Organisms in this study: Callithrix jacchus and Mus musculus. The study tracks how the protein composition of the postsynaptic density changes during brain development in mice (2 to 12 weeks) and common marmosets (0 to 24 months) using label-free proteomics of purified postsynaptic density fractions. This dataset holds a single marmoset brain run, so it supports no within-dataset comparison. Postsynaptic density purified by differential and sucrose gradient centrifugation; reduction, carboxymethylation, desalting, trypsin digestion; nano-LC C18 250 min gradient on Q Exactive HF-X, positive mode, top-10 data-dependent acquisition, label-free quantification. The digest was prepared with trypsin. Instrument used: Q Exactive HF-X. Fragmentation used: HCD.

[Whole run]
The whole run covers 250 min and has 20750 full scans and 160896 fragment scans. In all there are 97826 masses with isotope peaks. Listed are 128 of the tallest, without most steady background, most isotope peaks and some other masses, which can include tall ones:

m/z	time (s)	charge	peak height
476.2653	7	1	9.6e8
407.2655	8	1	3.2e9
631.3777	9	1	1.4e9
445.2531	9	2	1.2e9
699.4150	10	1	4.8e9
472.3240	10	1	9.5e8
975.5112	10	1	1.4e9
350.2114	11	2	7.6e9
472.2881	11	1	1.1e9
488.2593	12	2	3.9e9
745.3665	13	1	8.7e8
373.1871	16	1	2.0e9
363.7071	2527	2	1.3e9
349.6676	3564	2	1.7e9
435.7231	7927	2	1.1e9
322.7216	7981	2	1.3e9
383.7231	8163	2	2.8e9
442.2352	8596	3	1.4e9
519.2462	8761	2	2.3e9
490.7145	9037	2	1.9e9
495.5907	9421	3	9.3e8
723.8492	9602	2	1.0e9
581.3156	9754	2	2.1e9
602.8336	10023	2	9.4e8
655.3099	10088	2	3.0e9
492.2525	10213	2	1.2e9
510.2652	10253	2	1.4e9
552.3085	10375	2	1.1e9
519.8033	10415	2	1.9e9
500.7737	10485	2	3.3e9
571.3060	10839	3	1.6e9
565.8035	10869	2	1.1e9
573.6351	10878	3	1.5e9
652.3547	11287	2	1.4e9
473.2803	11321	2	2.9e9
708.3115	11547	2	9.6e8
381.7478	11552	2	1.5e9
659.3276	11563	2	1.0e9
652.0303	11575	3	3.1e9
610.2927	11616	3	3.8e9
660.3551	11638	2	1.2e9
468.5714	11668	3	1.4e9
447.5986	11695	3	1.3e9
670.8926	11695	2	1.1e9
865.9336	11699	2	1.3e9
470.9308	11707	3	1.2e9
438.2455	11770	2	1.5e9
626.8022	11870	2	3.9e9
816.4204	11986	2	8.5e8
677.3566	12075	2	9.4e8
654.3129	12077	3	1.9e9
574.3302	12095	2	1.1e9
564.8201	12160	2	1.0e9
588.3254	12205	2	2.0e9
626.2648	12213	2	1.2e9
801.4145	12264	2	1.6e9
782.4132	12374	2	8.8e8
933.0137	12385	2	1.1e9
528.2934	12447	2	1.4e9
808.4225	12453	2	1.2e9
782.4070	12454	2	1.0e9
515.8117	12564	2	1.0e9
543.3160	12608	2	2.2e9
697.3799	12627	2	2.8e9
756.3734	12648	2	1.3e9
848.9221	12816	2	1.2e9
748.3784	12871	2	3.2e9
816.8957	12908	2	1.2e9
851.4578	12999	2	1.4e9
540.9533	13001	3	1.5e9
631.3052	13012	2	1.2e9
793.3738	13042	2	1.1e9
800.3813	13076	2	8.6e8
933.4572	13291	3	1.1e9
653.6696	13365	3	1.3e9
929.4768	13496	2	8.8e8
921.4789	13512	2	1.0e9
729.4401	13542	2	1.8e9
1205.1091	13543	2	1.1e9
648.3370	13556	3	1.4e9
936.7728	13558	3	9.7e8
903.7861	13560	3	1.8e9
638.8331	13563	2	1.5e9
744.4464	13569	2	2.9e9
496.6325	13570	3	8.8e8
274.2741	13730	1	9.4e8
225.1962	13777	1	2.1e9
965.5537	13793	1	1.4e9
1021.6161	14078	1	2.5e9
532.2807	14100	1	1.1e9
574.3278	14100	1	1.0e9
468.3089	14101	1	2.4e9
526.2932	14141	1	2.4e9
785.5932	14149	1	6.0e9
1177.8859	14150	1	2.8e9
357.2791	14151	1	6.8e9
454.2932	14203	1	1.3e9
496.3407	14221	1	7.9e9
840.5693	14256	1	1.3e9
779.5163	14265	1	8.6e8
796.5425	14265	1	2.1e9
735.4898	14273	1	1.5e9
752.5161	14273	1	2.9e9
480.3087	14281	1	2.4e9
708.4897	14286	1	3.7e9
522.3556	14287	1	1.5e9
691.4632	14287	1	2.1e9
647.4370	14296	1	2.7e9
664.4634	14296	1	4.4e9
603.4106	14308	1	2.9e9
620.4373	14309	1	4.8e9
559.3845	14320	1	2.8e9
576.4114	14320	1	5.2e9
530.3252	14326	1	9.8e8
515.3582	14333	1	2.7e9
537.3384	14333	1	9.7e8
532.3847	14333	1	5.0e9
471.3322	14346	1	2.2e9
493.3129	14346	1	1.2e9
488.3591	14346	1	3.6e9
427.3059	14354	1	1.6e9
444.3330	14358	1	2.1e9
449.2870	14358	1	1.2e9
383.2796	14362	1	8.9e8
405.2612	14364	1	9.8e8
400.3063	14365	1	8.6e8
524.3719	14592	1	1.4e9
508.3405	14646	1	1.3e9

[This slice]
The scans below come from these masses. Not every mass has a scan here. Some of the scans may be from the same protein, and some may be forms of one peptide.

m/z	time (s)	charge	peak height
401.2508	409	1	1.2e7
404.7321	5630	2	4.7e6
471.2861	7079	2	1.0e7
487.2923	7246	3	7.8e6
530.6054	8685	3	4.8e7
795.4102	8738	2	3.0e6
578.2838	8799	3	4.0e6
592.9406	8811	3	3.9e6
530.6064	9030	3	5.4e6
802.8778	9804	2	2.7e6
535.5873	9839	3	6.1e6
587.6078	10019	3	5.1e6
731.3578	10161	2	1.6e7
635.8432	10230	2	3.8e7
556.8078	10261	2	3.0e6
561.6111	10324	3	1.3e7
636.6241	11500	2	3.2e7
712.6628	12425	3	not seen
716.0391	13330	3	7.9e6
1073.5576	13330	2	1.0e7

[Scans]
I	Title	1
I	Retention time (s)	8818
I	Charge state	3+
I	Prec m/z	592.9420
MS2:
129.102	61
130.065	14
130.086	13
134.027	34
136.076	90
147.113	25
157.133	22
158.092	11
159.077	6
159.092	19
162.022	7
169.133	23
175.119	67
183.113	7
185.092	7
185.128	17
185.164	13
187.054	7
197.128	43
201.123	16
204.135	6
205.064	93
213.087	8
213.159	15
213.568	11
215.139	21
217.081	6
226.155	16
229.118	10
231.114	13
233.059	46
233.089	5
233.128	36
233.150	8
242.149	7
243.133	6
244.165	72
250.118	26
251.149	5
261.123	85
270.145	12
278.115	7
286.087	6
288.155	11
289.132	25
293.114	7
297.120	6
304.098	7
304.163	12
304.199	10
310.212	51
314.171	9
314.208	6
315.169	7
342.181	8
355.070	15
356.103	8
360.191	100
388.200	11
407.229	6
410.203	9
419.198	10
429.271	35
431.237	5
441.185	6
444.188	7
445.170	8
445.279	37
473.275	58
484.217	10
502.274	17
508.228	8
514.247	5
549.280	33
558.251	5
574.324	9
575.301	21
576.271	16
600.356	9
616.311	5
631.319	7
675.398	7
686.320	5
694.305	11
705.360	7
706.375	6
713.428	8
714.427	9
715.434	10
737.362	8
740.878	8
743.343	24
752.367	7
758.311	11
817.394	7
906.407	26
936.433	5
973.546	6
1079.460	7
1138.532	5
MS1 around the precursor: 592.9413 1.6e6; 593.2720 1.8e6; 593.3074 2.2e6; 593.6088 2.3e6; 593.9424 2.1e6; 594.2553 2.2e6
Best hit: C(cm)AAGGQGHAM(ox)IVEAYPK
Match confidence: 0.90
Next best: none in contention
Labelled peaks: 129.102 (y1-H2O); 130.086 (y1-NH3); 134.027 (a1); 136.076 (Imm-Y); 147.113 (y1); 205.064 (a2); 226.155 (y2-H2O); 233.059 (b2); 244.165 (y2); 286.087 (b3-H2O); 304.098 (b3); 407.229 (y3); 616.311 (y11++); 705.360 (y14-CH4SO++); 706.375 (y6); 737.362 (y14++)

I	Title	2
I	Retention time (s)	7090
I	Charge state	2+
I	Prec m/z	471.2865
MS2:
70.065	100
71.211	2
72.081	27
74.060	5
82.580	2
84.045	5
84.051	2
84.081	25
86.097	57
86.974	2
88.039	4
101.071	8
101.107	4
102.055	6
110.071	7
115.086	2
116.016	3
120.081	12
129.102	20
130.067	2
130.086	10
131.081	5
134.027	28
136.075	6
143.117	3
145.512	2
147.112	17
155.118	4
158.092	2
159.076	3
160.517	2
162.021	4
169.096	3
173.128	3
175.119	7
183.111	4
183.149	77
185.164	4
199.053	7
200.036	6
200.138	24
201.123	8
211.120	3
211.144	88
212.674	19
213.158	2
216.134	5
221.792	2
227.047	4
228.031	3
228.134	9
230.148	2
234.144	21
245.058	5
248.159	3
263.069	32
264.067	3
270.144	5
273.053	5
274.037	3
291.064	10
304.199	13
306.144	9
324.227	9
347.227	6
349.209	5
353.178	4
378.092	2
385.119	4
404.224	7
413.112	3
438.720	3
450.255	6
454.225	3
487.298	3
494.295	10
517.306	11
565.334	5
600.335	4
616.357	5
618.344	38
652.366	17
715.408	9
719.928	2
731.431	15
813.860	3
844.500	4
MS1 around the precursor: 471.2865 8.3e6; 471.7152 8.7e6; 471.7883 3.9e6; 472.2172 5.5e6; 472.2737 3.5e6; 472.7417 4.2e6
Best hit: PLLPATTTK
Match confidence: 0.99
Next best: none in contention
Labelled peaks: 70.065 (Imm-P); 74.060 (Imm-T); 84.081 (Imm-K-NH3); 86.097 (Imm-L/I); 101.107 (Imm-K); 129.102 (y1-H2O); 130.086 (y1-NH3); 147.112 (y1); 169.096 (int(PA)); 183.149 (a2); 211.144 (b2); 230.148 (y2-H2O); 248.159 (y2); 270.144 (int(PAT)); 324.227 (b3); 349.209 (y3); 450.255 (y4); 600.335 (y6-H2O); 618.344 (y6); 731.431 (y7)

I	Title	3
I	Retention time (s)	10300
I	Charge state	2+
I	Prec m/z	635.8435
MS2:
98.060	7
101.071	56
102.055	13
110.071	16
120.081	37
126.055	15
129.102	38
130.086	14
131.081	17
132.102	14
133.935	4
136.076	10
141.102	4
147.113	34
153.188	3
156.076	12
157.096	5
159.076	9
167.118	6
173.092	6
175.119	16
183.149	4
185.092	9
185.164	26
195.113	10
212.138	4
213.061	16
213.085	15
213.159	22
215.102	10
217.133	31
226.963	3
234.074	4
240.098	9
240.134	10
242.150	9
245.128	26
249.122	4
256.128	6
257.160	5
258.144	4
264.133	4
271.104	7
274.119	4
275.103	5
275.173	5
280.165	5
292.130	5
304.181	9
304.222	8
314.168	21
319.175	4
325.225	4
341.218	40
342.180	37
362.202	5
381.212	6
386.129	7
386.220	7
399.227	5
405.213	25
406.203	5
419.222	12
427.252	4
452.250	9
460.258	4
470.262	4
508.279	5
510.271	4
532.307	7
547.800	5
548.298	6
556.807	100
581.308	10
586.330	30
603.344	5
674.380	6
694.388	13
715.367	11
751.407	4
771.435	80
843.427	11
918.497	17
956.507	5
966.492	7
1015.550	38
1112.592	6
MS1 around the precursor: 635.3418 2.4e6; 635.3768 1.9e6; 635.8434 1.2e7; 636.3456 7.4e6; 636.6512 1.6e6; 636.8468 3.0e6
Best hit: SAPPFPAAIGSQK
Match confidence: 0.99
Next best: none in contention
Labelled peaks: 101.071 (Imm-Q); 120.081 (Imm-F); 129.102 (y1-H2O); 130.086 (y1-NH3); 131.081 (a2); 147.113 (y1); 159.076 (b2); 240.134 (int(PAA)); 242.150 (int(AIG)); 256.128 (b3); 257.160 (y2-H2O); 258.144 (y2-NH3); 275.173 (y2); 342.180 (int(PPF)); 362.202 (y3); 386.220 (y8++); 419.222 (y4); 508.279 (y10++); 510.271 (int(PPFPA)); 532.307 (y5); 547.800 (y11-H2O++); 548.298 (y11-NH3++); 556.807 (y11++); 581.308 (int(PPFPAA)); 603.344 (y6); 674.380 (y7); 771.435 (y8); 918.497 (y9); 1015.550 (y10); 1112.592 (y11)

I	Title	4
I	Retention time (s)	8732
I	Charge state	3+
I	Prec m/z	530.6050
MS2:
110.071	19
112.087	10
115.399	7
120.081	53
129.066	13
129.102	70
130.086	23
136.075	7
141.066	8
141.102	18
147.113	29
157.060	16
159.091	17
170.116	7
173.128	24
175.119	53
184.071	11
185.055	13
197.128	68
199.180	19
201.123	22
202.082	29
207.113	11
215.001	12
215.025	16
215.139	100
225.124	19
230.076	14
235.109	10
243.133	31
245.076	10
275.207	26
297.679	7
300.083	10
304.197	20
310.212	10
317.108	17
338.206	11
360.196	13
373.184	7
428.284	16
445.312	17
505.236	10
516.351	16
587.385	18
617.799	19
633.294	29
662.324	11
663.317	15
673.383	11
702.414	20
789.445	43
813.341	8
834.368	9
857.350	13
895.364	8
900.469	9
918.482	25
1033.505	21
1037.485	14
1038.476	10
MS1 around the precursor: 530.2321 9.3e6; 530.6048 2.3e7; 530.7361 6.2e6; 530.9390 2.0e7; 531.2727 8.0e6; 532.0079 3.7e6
Best hit: ELLSNDESDAAGLKK
Match confidence: 0.99
Next best: none in contention
Labelled peaks: 129.102 (y1-H2O); 130.086 (y1-NH3); 147.113 (y1); 215.139 (a2); 225.124 (b2-H2O); 243.133 (b2); 275.207 (y2); 317.108 (int(SND)); 338.206 (b3-H2O); 428.284 (y4-NH3); 445.312 (y4); 516.351 (y5); 587.385 (y6); 617.799 (y12++); 702.414 (y7); 789.445 (y8); 900.469 (y9-H2O); 918.482 (y9); 1033.505 (y10)

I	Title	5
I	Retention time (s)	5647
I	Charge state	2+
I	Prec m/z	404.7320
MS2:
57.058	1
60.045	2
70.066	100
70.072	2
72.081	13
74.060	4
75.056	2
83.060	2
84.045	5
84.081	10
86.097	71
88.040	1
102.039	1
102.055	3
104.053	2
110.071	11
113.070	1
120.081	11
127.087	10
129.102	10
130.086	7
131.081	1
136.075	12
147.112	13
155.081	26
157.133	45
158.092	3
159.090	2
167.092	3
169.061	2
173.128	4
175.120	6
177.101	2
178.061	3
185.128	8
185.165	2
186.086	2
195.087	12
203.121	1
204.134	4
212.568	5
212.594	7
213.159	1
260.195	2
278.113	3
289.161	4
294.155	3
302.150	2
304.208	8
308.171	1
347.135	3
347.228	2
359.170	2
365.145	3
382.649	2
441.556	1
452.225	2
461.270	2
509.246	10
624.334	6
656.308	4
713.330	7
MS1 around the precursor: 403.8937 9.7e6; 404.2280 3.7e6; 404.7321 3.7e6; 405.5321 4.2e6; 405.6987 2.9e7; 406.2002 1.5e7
Best hit: ALYNSIK
Match confidence: 0.98
Next best: none in contention
Labelled peaks: 60.045 (Imm-S); 84.081 (Imm-K-NH3); 86.097 (Imm-L/I); 129.102 (y1-H2O); 130.086 (y1-NH3); 136.075 (Imm-Y); 147.112 (y1); 157.133 (a2); 185.128 (b2); 260.195 (y2); 347.135 (int(YNS-H2O)); 347.228 (y3); 365.145 (int(YNS)); 461.270 (y4); 624.334 (y5)

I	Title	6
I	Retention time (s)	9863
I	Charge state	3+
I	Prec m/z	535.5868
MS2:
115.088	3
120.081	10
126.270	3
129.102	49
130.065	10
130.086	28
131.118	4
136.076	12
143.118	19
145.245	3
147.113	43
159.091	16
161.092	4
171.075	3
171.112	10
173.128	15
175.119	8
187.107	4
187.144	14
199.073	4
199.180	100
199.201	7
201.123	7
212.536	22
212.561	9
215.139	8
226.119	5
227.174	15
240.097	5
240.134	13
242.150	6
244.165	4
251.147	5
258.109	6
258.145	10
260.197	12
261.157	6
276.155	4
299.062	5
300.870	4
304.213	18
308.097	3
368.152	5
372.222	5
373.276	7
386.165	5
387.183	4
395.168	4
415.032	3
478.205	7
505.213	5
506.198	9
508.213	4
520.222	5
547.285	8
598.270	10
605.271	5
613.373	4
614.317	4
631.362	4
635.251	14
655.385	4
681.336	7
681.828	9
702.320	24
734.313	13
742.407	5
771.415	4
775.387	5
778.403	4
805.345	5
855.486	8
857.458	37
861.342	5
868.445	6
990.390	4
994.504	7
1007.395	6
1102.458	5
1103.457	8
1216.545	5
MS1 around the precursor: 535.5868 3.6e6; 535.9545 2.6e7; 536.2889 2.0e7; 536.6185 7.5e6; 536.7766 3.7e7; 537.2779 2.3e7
Best hit: NEKLEWAVDDEEK
Match confidence: 0.99
Next best: none in contention
Labelled peaks: 129.102 (y1-H2O); 130.086 (y1-NH3); 147.113 (y1); 159.091 (Imm-W); 258.145 (y2-H2O); 276.155 (y2); 387.183 (y3-H2O); 520.222 (y4); 614.317 (b5); 635.251 (y5); 681.336 (y11++); 734.313 (y6); 805.345 (y7); 1102.458 (y9-H2O); 1103.457 (y9-NH3); 1216.545 (y10-NH3)

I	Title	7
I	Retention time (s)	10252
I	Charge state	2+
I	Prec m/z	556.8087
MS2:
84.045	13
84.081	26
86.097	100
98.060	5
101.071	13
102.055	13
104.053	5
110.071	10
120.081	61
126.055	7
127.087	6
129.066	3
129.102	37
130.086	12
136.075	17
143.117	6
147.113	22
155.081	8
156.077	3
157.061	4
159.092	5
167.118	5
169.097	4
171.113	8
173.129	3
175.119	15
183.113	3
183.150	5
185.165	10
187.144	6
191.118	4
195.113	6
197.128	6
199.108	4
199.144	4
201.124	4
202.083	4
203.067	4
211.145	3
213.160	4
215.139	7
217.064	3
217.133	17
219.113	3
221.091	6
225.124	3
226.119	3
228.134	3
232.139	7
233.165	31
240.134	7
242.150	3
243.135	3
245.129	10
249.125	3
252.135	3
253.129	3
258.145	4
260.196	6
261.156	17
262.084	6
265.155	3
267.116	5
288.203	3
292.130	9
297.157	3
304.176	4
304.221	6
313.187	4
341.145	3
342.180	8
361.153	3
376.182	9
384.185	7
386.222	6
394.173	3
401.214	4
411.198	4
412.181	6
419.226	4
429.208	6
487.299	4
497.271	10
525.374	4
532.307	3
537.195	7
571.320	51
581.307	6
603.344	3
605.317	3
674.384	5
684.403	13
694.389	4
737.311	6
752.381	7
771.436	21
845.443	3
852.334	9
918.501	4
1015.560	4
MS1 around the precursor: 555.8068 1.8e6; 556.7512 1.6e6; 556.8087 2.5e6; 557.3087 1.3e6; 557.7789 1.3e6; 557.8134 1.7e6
Against scan 3, the neutral mass is about 158.07 Da lighter. The peaks in common include that scan's y4, y5, y6, y7, y8, y8++, y9 and y10.
Best hit: PPFPAAIGSQK
Match confidence: 0.99
Next best: none in contention
Labelled peaks: 84.045 (Imm-Q-NH3); 84.081 (Imm-K-NH3); 86.097 (Imm-L/I); 101.071 (Imm-Q); 120.081 (Imm-F); 129.102 (y1-H2O); 130.086 (y1-NH3); 147.113 (y1); 167.118 (a2); 195.113 (b2); 240.134 (int(PAA)); 242.150 (int(AIG)); 258.145 (y2-NH3); 313.187 (int(AAIG)); 342.180 (b3); 386.222 (y8++); 401.214 (y4-H2O); 419.226 (y4); 497.271 (int(PAAIGS)); 532.307 (y5); 581.307 (b6); 603.344 (y6); 674.384 (y7); 694.389 (b7); 771.436 (y8); 918.501 (y9); 1015.560 (y10)

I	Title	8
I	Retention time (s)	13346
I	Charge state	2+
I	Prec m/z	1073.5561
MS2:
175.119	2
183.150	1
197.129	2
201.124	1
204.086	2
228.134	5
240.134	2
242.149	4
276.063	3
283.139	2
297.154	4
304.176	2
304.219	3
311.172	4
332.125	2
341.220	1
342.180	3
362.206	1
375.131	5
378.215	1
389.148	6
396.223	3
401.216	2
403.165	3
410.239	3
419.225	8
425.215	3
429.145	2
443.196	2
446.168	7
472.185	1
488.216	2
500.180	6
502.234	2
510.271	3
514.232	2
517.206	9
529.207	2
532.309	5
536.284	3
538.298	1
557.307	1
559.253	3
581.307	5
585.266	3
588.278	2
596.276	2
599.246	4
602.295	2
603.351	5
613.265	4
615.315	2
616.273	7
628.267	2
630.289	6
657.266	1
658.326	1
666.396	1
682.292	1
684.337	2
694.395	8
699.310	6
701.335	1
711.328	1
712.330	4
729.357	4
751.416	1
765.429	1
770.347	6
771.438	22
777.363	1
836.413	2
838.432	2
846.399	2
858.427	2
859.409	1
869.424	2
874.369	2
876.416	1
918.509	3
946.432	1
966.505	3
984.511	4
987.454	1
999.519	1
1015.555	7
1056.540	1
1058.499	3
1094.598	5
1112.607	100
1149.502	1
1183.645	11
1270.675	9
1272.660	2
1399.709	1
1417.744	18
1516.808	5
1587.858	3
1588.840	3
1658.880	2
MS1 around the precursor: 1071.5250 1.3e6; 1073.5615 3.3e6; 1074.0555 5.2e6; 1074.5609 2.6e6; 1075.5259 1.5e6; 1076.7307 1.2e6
Against scan 3, this peptide measures about 875.43 Da heavier. The peaks in common include that scan's y3, y4, y5, y6, y8, y9, y10 and y11.
Best hit: INC(cm)VAAVFSAPPFPAAIGSQK
Match confidence: 0.99
Next best: none in contention
Labelled peaks: 228.134 (b2); 240.134 (int(PAA)); 242.149 (int(VAA)); 276.063 (int(NC(cm))); 332.125 (int(C(cm)VA)); 341.220 (int(VAAV)); 342.180 (int(PPF)); 362.206 (y3); 375.131 (int(NC(cm)V)); 389.148 (b3); 401.216 (y4-H2O); 403.165 (int(C(cm)VAA)); 410.239 (int(PAAIG)); 419.225 (y4); 446.168 (int(NC(cm)VA)); 488.216 (b4); 510.271 (int(PPFPA)); 532.309 (y5); 559.253 (b5); 581.307 (int(PPFPAA)); 602.295 (a6); 603.351 (y6); 613.265 (b6-NH3); 630.289 (b6); 712.330 (b7-NH3); 729.357 (b7); 771.438 (y8); 918.509 (y9); 946.432 (b9-NH3); 1015.555 (y10); 1094.598 (y11-H2O); 1112.607 (y11); 1183.645 (y12); 1270.675 (y13); 1417.744 (y14); 1516.808 (y15); 1587.858 (y16); 1658.880 (y17)

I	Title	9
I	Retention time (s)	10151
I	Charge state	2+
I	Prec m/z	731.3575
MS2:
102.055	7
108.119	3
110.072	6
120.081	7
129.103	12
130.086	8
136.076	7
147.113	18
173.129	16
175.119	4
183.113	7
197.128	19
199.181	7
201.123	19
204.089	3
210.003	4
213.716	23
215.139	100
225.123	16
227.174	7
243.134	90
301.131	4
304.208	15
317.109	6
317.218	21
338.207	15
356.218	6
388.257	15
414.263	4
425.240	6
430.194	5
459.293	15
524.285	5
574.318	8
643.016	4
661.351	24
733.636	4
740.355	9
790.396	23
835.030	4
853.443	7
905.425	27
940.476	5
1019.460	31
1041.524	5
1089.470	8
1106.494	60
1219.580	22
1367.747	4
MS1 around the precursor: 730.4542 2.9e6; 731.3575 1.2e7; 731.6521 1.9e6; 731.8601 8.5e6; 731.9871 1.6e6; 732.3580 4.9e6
Compared with scan 4, the neutral mass is about 128.09 Da lighter. Recurring here: scan 4's b2 and y1. Moved by the same mass: scan 4's y4 to 317.218 (y3 here), y5 to 388.257 (y4 here), y6 to 459.293 (y5 here), y7 to 574.318 (y6 here), y8 to 661.351 (y7 here).
Best hit: ELLSNDESDAAGLK
Match confidence: 0.99
Next best: none in contention
Labelled peaks: 102.055 (a1); 129.103 (y1-H2O); 130.086 (y1-NH3); 147.113 (y1); 173.129 (int(LS-CO)); 183.113 (int(LS-H2O)); 199.181 (int(LL-CO)); 201.123 (int(LS)); 215.139 (a2); 225.123 (b2-H2O); 227.174 (int(LL)); 243.134 (b2); 317.109 (int(SND)); 317.218 (y3); 338.207 (b3-H2O); 356.218 (b3); 388.257 (y4); 425.240 (b4-H2O); 430.194 (int(LSND)); 459.293 (y5); 574.318 (y6); 661.351 (y7); 790.396 (y8); 905.425 (y9); 1019.460 (y10); 1089.470 (y11-NH3); 1106.494 (y11); 1219.580 (y12)

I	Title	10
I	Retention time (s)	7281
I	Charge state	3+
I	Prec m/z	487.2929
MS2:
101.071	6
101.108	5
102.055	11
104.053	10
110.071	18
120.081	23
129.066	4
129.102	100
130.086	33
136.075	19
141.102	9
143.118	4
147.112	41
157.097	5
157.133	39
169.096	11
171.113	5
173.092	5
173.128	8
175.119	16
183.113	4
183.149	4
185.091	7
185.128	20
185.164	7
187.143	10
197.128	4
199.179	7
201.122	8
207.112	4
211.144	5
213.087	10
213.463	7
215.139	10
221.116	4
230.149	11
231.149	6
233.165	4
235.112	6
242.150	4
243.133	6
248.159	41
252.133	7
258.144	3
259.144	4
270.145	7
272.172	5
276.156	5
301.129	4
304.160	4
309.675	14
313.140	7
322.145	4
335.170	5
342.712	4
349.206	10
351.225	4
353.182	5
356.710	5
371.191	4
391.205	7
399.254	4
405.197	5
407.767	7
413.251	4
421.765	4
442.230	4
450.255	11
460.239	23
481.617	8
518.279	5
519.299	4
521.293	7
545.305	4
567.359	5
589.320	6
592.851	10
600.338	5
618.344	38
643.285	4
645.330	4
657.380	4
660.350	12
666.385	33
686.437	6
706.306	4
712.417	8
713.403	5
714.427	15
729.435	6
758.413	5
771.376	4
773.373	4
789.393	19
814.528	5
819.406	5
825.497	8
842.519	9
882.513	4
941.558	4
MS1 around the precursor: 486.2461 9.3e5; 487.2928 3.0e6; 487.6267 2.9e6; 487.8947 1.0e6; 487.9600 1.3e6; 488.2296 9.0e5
Compared with scan 2, this peptide measures about 518.30 Da heavier. The peaks in common include that scan's y1, y2, y3, y4 and y6. Moved by the same mass: that scan's b2 to 729.435 (b6 here), b3 to 842.519 (b7 here).
Best hit: KFSRPLLPATTTK
Match confidence: 0.99
Next best: none in contention
Labelled peaks: 101.108 (a1); 120.081 (Imm-F); 129.102 (y1-H2O); 130.086 (y1-NH3); 147.112 (y1); 230.149 (y2-H2O); 248.159 (y2); 252.133 (int(PAT-H2O)); 259.144 (b2-NH3); 270.145 (int(PAT)); 309.675 (y6++); 349.206 (y3); 356.710 (b6-NH3++); 371.191 (int(PATT)); 391.205 (int(FSR)); 413.251 (b7-NH3++); 421.765 (b7++); 450.255 (y4); 481.617 (precursor-NH3+++); 519.299 (b4); 521.293 (y5); 592.851 (y11++); 600.338 (y6-H2O); 618.344 (y6); 657.380 (b12++); 666.385 (y12++); 712.417 (b6-NH3); 729.435 (b6); 814.528 (a7); 825.497 (b7-NH3); 842.519 (b7); 941.558 (y9)

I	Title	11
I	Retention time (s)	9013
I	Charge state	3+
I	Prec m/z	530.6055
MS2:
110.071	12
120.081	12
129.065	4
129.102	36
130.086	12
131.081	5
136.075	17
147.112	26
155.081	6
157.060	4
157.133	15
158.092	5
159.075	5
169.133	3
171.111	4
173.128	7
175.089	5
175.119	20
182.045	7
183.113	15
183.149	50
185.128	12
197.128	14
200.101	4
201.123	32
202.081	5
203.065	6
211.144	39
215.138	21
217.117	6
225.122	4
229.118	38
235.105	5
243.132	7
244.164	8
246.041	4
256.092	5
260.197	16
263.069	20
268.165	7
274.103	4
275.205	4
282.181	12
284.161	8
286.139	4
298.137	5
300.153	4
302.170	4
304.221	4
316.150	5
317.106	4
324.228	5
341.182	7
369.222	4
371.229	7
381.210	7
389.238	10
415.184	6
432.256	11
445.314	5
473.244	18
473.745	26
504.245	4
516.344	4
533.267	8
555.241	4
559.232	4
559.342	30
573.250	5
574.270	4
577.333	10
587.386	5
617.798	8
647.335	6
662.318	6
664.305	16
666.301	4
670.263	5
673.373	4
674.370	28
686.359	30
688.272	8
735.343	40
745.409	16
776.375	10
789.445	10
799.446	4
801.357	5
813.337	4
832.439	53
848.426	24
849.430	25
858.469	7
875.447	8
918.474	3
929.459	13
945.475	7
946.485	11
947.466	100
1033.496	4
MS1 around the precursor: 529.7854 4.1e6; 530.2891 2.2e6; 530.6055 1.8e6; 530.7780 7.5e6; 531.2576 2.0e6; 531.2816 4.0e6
Same precursor as scan 4, but 5 min later. The peaks in common include that scan's y2, y4, y5, y6, y8, y9, y10 and y12++.
Best hit: ELLSNDESDAAGLKK
Match confidence: 0.90
Next best: none in contention
Labelled peaks: 129.102 (y1-H2O); 130.086 (y1-NH3); 147.112 (y1); 215.138 (a2); 225.122 (b2-H2O); 243.132 (b2); 275.205 (y2); 445.314 (y4); 516.344 (y5); 574.270 (y11++); 587.386 (y6); 617.798 (y12++); 789.445 (y8); 801.357 (b7); 918.474 (y9); 1033.496 (y10)
Probably mixed in: LPLAMQTER, charge 2, m/z 529.79; its peaks: 175.119 (y1); 211.144 (b2); 324.228 (b3); 533.267 (y4); 664.305 (y5); 735.343 (y6); 848.426 (y7); 945.475 (y8)

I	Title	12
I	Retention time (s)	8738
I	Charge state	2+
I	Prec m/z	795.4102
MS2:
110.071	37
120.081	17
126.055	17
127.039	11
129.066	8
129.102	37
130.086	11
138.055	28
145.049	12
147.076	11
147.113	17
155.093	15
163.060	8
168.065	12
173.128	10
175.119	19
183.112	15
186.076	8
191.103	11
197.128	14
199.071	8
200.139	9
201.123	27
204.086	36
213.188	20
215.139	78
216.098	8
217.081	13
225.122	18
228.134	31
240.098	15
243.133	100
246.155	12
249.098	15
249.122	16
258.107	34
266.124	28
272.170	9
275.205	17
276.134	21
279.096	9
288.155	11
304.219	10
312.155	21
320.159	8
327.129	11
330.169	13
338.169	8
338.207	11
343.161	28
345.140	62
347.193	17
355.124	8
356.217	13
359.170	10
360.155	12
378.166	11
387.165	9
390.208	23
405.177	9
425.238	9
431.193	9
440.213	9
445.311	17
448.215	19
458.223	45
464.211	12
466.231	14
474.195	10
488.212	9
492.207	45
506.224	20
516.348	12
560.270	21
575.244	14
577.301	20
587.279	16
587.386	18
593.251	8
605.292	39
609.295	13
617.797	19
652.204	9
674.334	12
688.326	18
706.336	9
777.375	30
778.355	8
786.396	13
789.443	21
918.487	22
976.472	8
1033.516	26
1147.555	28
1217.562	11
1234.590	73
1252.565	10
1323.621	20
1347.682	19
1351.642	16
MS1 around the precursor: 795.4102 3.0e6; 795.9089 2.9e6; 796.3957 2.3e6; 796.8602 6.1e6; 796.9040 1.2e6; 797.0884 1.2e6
The same neutral mass as scan 11, at another charge, but 5 min earlier. Recurring here: scan 11's y2, y4, y5, y6, y8, y9, y10 and y12++.
Best hit: ELLSNDESDAAGLKK
Match confidence: 0.90
Next best: none in contention
Labelled peaks: 129.102 (y1-H2O); 130.086 (y1-NH3); 147.113 (y1); 215.139 (a2); 225.122 (b2-H2O); 243.133 (b2); 258.107 (int(DAA)); 275.205 (y2); 338.207 (b3-H2O); 345.140 (int(SDAA)); 356.217 (b3); 425.238 (b4-H2O); 445.311 (y4); 516.348 (y5); 587.386 (y6); 617.797 (y12++); 674.334 (y13++); 786.396 (precursor-H2O++); 789.443 (y8); 918.487 (y9); 1033.516 (y10); 1147.555 (y11); 1217.562 (y12-NH3); 1234.590 (y12); 1347.682 (y13)

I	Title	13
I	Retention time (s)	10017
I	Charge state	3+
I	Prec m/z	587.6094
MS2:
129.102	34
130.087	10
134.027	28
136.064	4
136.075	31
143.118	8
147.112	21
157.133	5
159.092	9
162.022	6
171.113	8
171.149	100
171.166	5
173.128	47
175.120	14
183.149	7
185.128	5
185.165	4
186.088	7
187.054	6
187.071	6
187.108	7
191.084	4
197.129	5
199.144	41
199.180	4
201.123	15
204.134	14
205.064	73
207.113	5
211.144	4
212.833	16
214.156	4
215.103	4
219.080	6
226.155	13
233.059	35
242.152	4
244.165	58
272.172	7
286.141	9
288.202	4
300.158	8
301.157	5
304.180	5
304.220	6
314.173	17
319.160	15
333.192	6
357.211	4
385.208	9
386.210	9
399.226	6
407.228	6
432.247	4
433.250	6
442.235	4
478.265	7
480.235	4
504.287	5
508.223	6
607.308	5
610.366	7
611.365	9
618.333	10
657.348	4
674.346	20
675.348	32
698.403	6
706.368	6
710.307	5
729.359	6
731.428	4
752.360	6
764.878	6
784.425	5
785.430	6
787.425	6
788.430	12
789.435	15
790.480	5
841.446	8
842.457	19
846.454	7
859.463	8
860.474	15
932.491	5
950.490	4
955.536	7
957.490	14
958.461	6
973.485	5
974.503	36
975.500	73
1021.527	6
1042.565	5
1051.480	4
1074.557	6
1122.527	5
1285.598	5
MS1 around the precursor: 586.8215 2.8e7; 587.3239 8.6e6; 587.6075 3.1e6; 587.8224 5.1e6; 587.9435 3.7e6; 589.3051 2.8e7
Compared with scan 1, the neutral mass is about 16.00 Da lighter. The peaks in common include scan 1's b2, y1, y2, y3 and y6. Shifted by that mass, divided by the ion's charge: that scan's y14++ to 729.359.
Best hit: C(cm)AAGGQGHAMIVEAYPK
Match confidence: 0.99
Next best: none in contention
Labelled peaks: 129.102 (y1-H2O); 130.087 (y1-NH3); 134.027 (a1); 136.075 (Imm-Y); 147.112 (y1); 186.088 (int(AGG)); 205.064 (a2); 226.155 (y2-H2O); 233.059 (b2); 244.165 (y2); 407.228 (y3); 478.265 (y4); 607.308 (y5); 706.368 (y6); 729.359 (y14++); 764.878 (y15++); 932.491 (y8-H2O); 950.490 (y8); 1021.527 (y9)

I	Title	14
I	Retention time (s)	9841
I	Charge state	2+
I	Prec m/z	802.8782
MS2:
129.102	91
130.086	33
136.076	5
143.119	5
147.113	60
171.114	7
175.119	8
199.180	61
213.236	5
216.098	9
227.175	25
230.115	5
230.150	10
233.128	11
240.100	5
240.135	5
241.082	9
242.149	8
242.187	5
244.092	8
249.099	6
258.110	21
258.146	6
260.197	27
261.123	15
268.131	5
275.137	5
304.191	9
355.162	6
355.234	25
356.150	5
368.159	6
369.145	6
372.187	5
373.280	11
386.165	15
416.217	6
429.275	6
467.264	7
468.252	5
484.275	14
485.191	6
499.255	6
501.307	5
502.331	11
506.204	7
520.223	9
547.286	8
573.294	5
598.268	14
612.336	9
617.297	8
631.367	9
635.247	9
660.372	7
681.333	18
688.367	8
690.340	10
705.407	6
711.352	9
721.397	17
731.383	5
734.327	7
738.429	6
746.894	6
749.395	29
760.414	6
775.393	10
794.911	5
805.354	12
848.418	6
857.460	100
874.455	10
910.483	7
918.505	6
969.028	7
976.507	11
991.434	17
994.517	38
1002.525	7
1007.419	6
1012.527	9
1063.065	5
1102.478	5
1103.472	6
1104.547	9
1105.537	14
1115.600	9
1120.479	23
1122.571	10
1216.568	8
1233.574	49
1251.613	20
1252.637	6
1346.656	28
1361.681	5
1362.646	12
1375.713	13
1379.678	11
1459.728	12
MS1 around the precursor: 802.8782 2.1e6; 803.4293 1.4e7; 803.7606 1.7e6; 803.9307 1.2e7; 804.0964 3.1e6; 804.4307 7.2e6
Same neutral mass as scan 6, at another charge and at about the same time. The peaks in common include that scan's y1, y4, y5, y6, y7 and y11++.
Best hit: NEKLEWAVDDEEK
Match confidence: 0.99
Next best: none in contention
Labelled peaks: 129.102 (y1-H2O); 130.086 (y1-NH3); 147.113 (y1); 216.098 (a2); 244.092 (b2); 258.146 (y2-H2O); 355.162 (b3-NH3); 372.187 (b3); 467.264 (b4-H2O); 468.252 (b4-NH3); 520.223 (y4); 635.247 (y5); 681.333 (y11++); 734.327 (y6); 805.354 (y7); 991.434 (y8); 1102.478 (y9-H2O); 1103.472 (y9-H2O iso1); 1120.479 (y9); 1233.574 (y10)
Probably mixed in: LIQEQHPEEELIK, charge 2, m/z 803.43; its peaks: 227.175 (b2); 260.197 (y2); 355.234 (b3); 373.280 (y3); 484.275 (b4); 612.336 (b5); 631.367 (y5); 749.395 (b6); 857.460 (y7); 994.517 (y8); 1122.571 (y9); 1251.613 (y10); 1346.656 (b11); 1379.678 (y11)

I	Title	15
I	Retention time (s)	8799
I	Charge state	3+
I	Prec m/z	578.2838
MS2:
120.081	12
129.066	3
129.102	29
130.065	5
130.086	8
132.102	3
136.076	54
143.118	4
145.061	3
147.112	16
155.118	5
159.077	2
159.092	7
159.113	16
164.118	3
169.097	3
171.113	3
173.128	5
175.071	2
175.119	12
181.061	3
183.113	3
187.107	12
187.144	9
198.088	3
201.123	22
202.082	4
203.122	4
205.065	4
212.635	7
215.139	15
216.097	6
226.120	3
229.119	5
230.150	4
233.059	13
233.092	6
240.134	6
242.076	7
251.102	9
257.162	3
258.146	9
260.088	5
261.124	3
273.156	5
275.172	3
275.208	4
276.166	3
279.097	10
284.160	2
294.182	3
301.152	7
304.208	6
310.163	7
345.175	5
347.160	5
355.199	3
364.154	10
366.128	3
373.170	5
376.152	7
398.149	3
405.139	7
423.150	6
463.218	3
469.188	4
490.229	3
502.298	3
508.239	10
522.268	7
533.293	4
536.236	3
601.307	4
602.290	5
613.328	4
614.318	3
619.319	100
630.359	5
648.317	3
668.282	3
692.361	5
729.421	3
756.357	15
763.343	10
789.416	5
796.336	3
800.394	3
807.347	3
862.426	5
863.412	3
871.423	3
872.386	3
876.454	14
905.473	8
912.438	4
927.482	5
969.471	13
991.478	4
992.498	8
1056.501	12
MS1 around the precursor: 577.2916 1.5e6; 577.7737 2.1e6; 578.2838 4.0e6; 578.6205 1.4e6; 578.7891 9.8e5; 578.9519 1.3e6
Against scan 14, this peptide measures about 128.09 Da heavier. Shared peaks include scan 14's y1. Moved by the same mass: scan 14's y4 to 648.317 (y5 here), y5 to 763.343 (y6 here), y6 to 862.426 (y7 here).
Best hit: NEKLEWAVDDEEKK
Match confidence: 0.90
Next best: none in contention
Labelled peaks: 129.102 (y1-H2O); 130.086 (y1-NH3); 147.112 (y1); 159.092 (Imm-W); 216.097 (a2); 258.146 (y4-H2O++); 275.208 (y2); 373.170 (y6-H2O++); 533.293 (y4); 614.318 (b5); 648.317 (y5); 763.343 (y6); 800.394 (b6); 862.426 (y7); 871.423 (b7)

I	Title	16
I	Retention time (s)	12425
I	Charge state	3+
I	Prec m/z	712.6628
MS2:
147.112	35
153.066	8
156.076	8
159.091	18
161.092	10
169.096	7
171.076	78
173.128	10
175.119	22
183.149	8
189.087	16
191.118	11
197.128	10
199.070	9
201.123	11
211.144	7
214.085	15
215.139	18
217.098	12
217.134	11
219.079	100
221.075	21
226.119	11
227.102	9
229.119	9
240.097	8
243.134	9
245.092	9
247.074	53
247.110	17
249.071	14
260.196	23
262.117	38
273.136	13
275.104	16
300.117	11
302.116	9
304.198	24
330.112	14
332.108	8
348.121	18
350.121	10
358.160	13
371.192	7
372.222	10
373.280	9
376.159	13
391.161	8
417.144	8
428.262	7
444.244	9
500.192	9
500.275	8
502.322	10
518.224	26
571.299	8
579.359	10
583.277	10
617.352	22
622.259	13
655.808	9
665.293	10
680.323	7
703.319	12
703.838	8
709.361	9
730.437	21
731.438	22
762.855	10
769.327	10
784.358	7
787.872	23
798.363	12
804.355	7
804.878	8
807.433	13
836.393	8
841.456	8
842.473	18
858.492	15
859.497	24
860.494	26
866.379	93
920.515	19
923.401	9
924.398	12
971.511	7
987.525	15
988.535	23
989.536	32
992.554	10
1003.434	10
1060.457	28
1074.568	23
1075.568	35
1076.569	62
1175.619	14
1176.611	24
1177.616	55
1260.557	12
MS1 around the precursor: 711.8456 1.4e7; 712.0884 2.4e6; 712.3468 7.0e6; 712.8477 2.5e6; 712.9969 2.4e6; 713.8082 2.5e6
Best hit: FNNWGGSLSLGHPFGATGC(cm)R
Match confidence: 0.99
Next best: none in contention
Labelled peaks: 159.091 (Imm-W); 175.119 (y1); 245.092 (b2-NH3); 262.117 (b2); 376.159 (b3); 622.259 (y6); 769.327 (y7); 787.872 (y16++); 866.379 (y8); 1003.434 (y9); 1060.457 (y10); 1260.557 (y12)

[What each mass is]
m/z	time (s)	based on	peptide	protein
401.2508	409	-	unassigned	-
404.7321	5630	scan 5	ALYNSIK	PSD3
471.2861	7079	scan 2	PLLPATTTK	PSD3
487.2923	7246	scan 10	KFSRPLLPATTTK	PSD3
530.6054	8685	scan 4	ELLSNDESDAAGLKK	PSD3
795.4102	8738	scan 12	ELLSNDESDAAGLKK	PSD3
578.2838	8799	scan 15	NEKLEWAVDDEEKK	PSD3
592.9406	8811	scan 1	C(cm)AAGGQGHAM(ox)IVEAYPK	HADHB
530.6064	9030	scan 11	ELLSNDESDAAGLKK	PSD3
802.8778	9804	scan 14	NEKLEWAVDDEEK	PSD3
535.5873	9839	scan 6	NEKLEWAVDDEEK	PSD3
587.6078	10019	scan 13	C(cm)AAGGQGHAMIVEAYPK	HADHB
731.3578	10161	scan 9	ELLSNDESDAAGLK	PSD3
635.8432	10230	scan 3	SAPPFPAAIGSQK	PSD3
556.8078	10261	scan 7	PPFPAAIGSQK	PSD3
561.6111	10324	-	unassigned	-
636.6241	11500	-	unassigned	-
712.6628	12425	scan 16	FNNWGGSLSLGHPFGATGC(cm)R	HADHB
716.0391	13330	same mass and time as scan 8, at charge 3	INC(cm)VAAVFSAPPFPAAIGSQK	PSD3
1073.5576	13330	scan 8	INC(cm)VAAVFSAPPFPAAIGSQK	PSD3

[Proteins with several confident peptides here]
- Scans 1, 13 and 16: 2 peptides of Trifunctional enzyme subunit beta, mitochondrial (HADHB, F7IG95). These scans cover residues 418-437 and 459-475 of its 475 residues.
- Scans 2, 3, 4, 5, 6, 7, 8, 9, 10, 11, 12, 14 and 15: 10 peptides of Pleckstrin and Sec7 domain containing 3 (PSD3, A0A2R8MM89). These scans cover residues 969-989, 1136-1169 and 1237-1251 of its 1291 residues.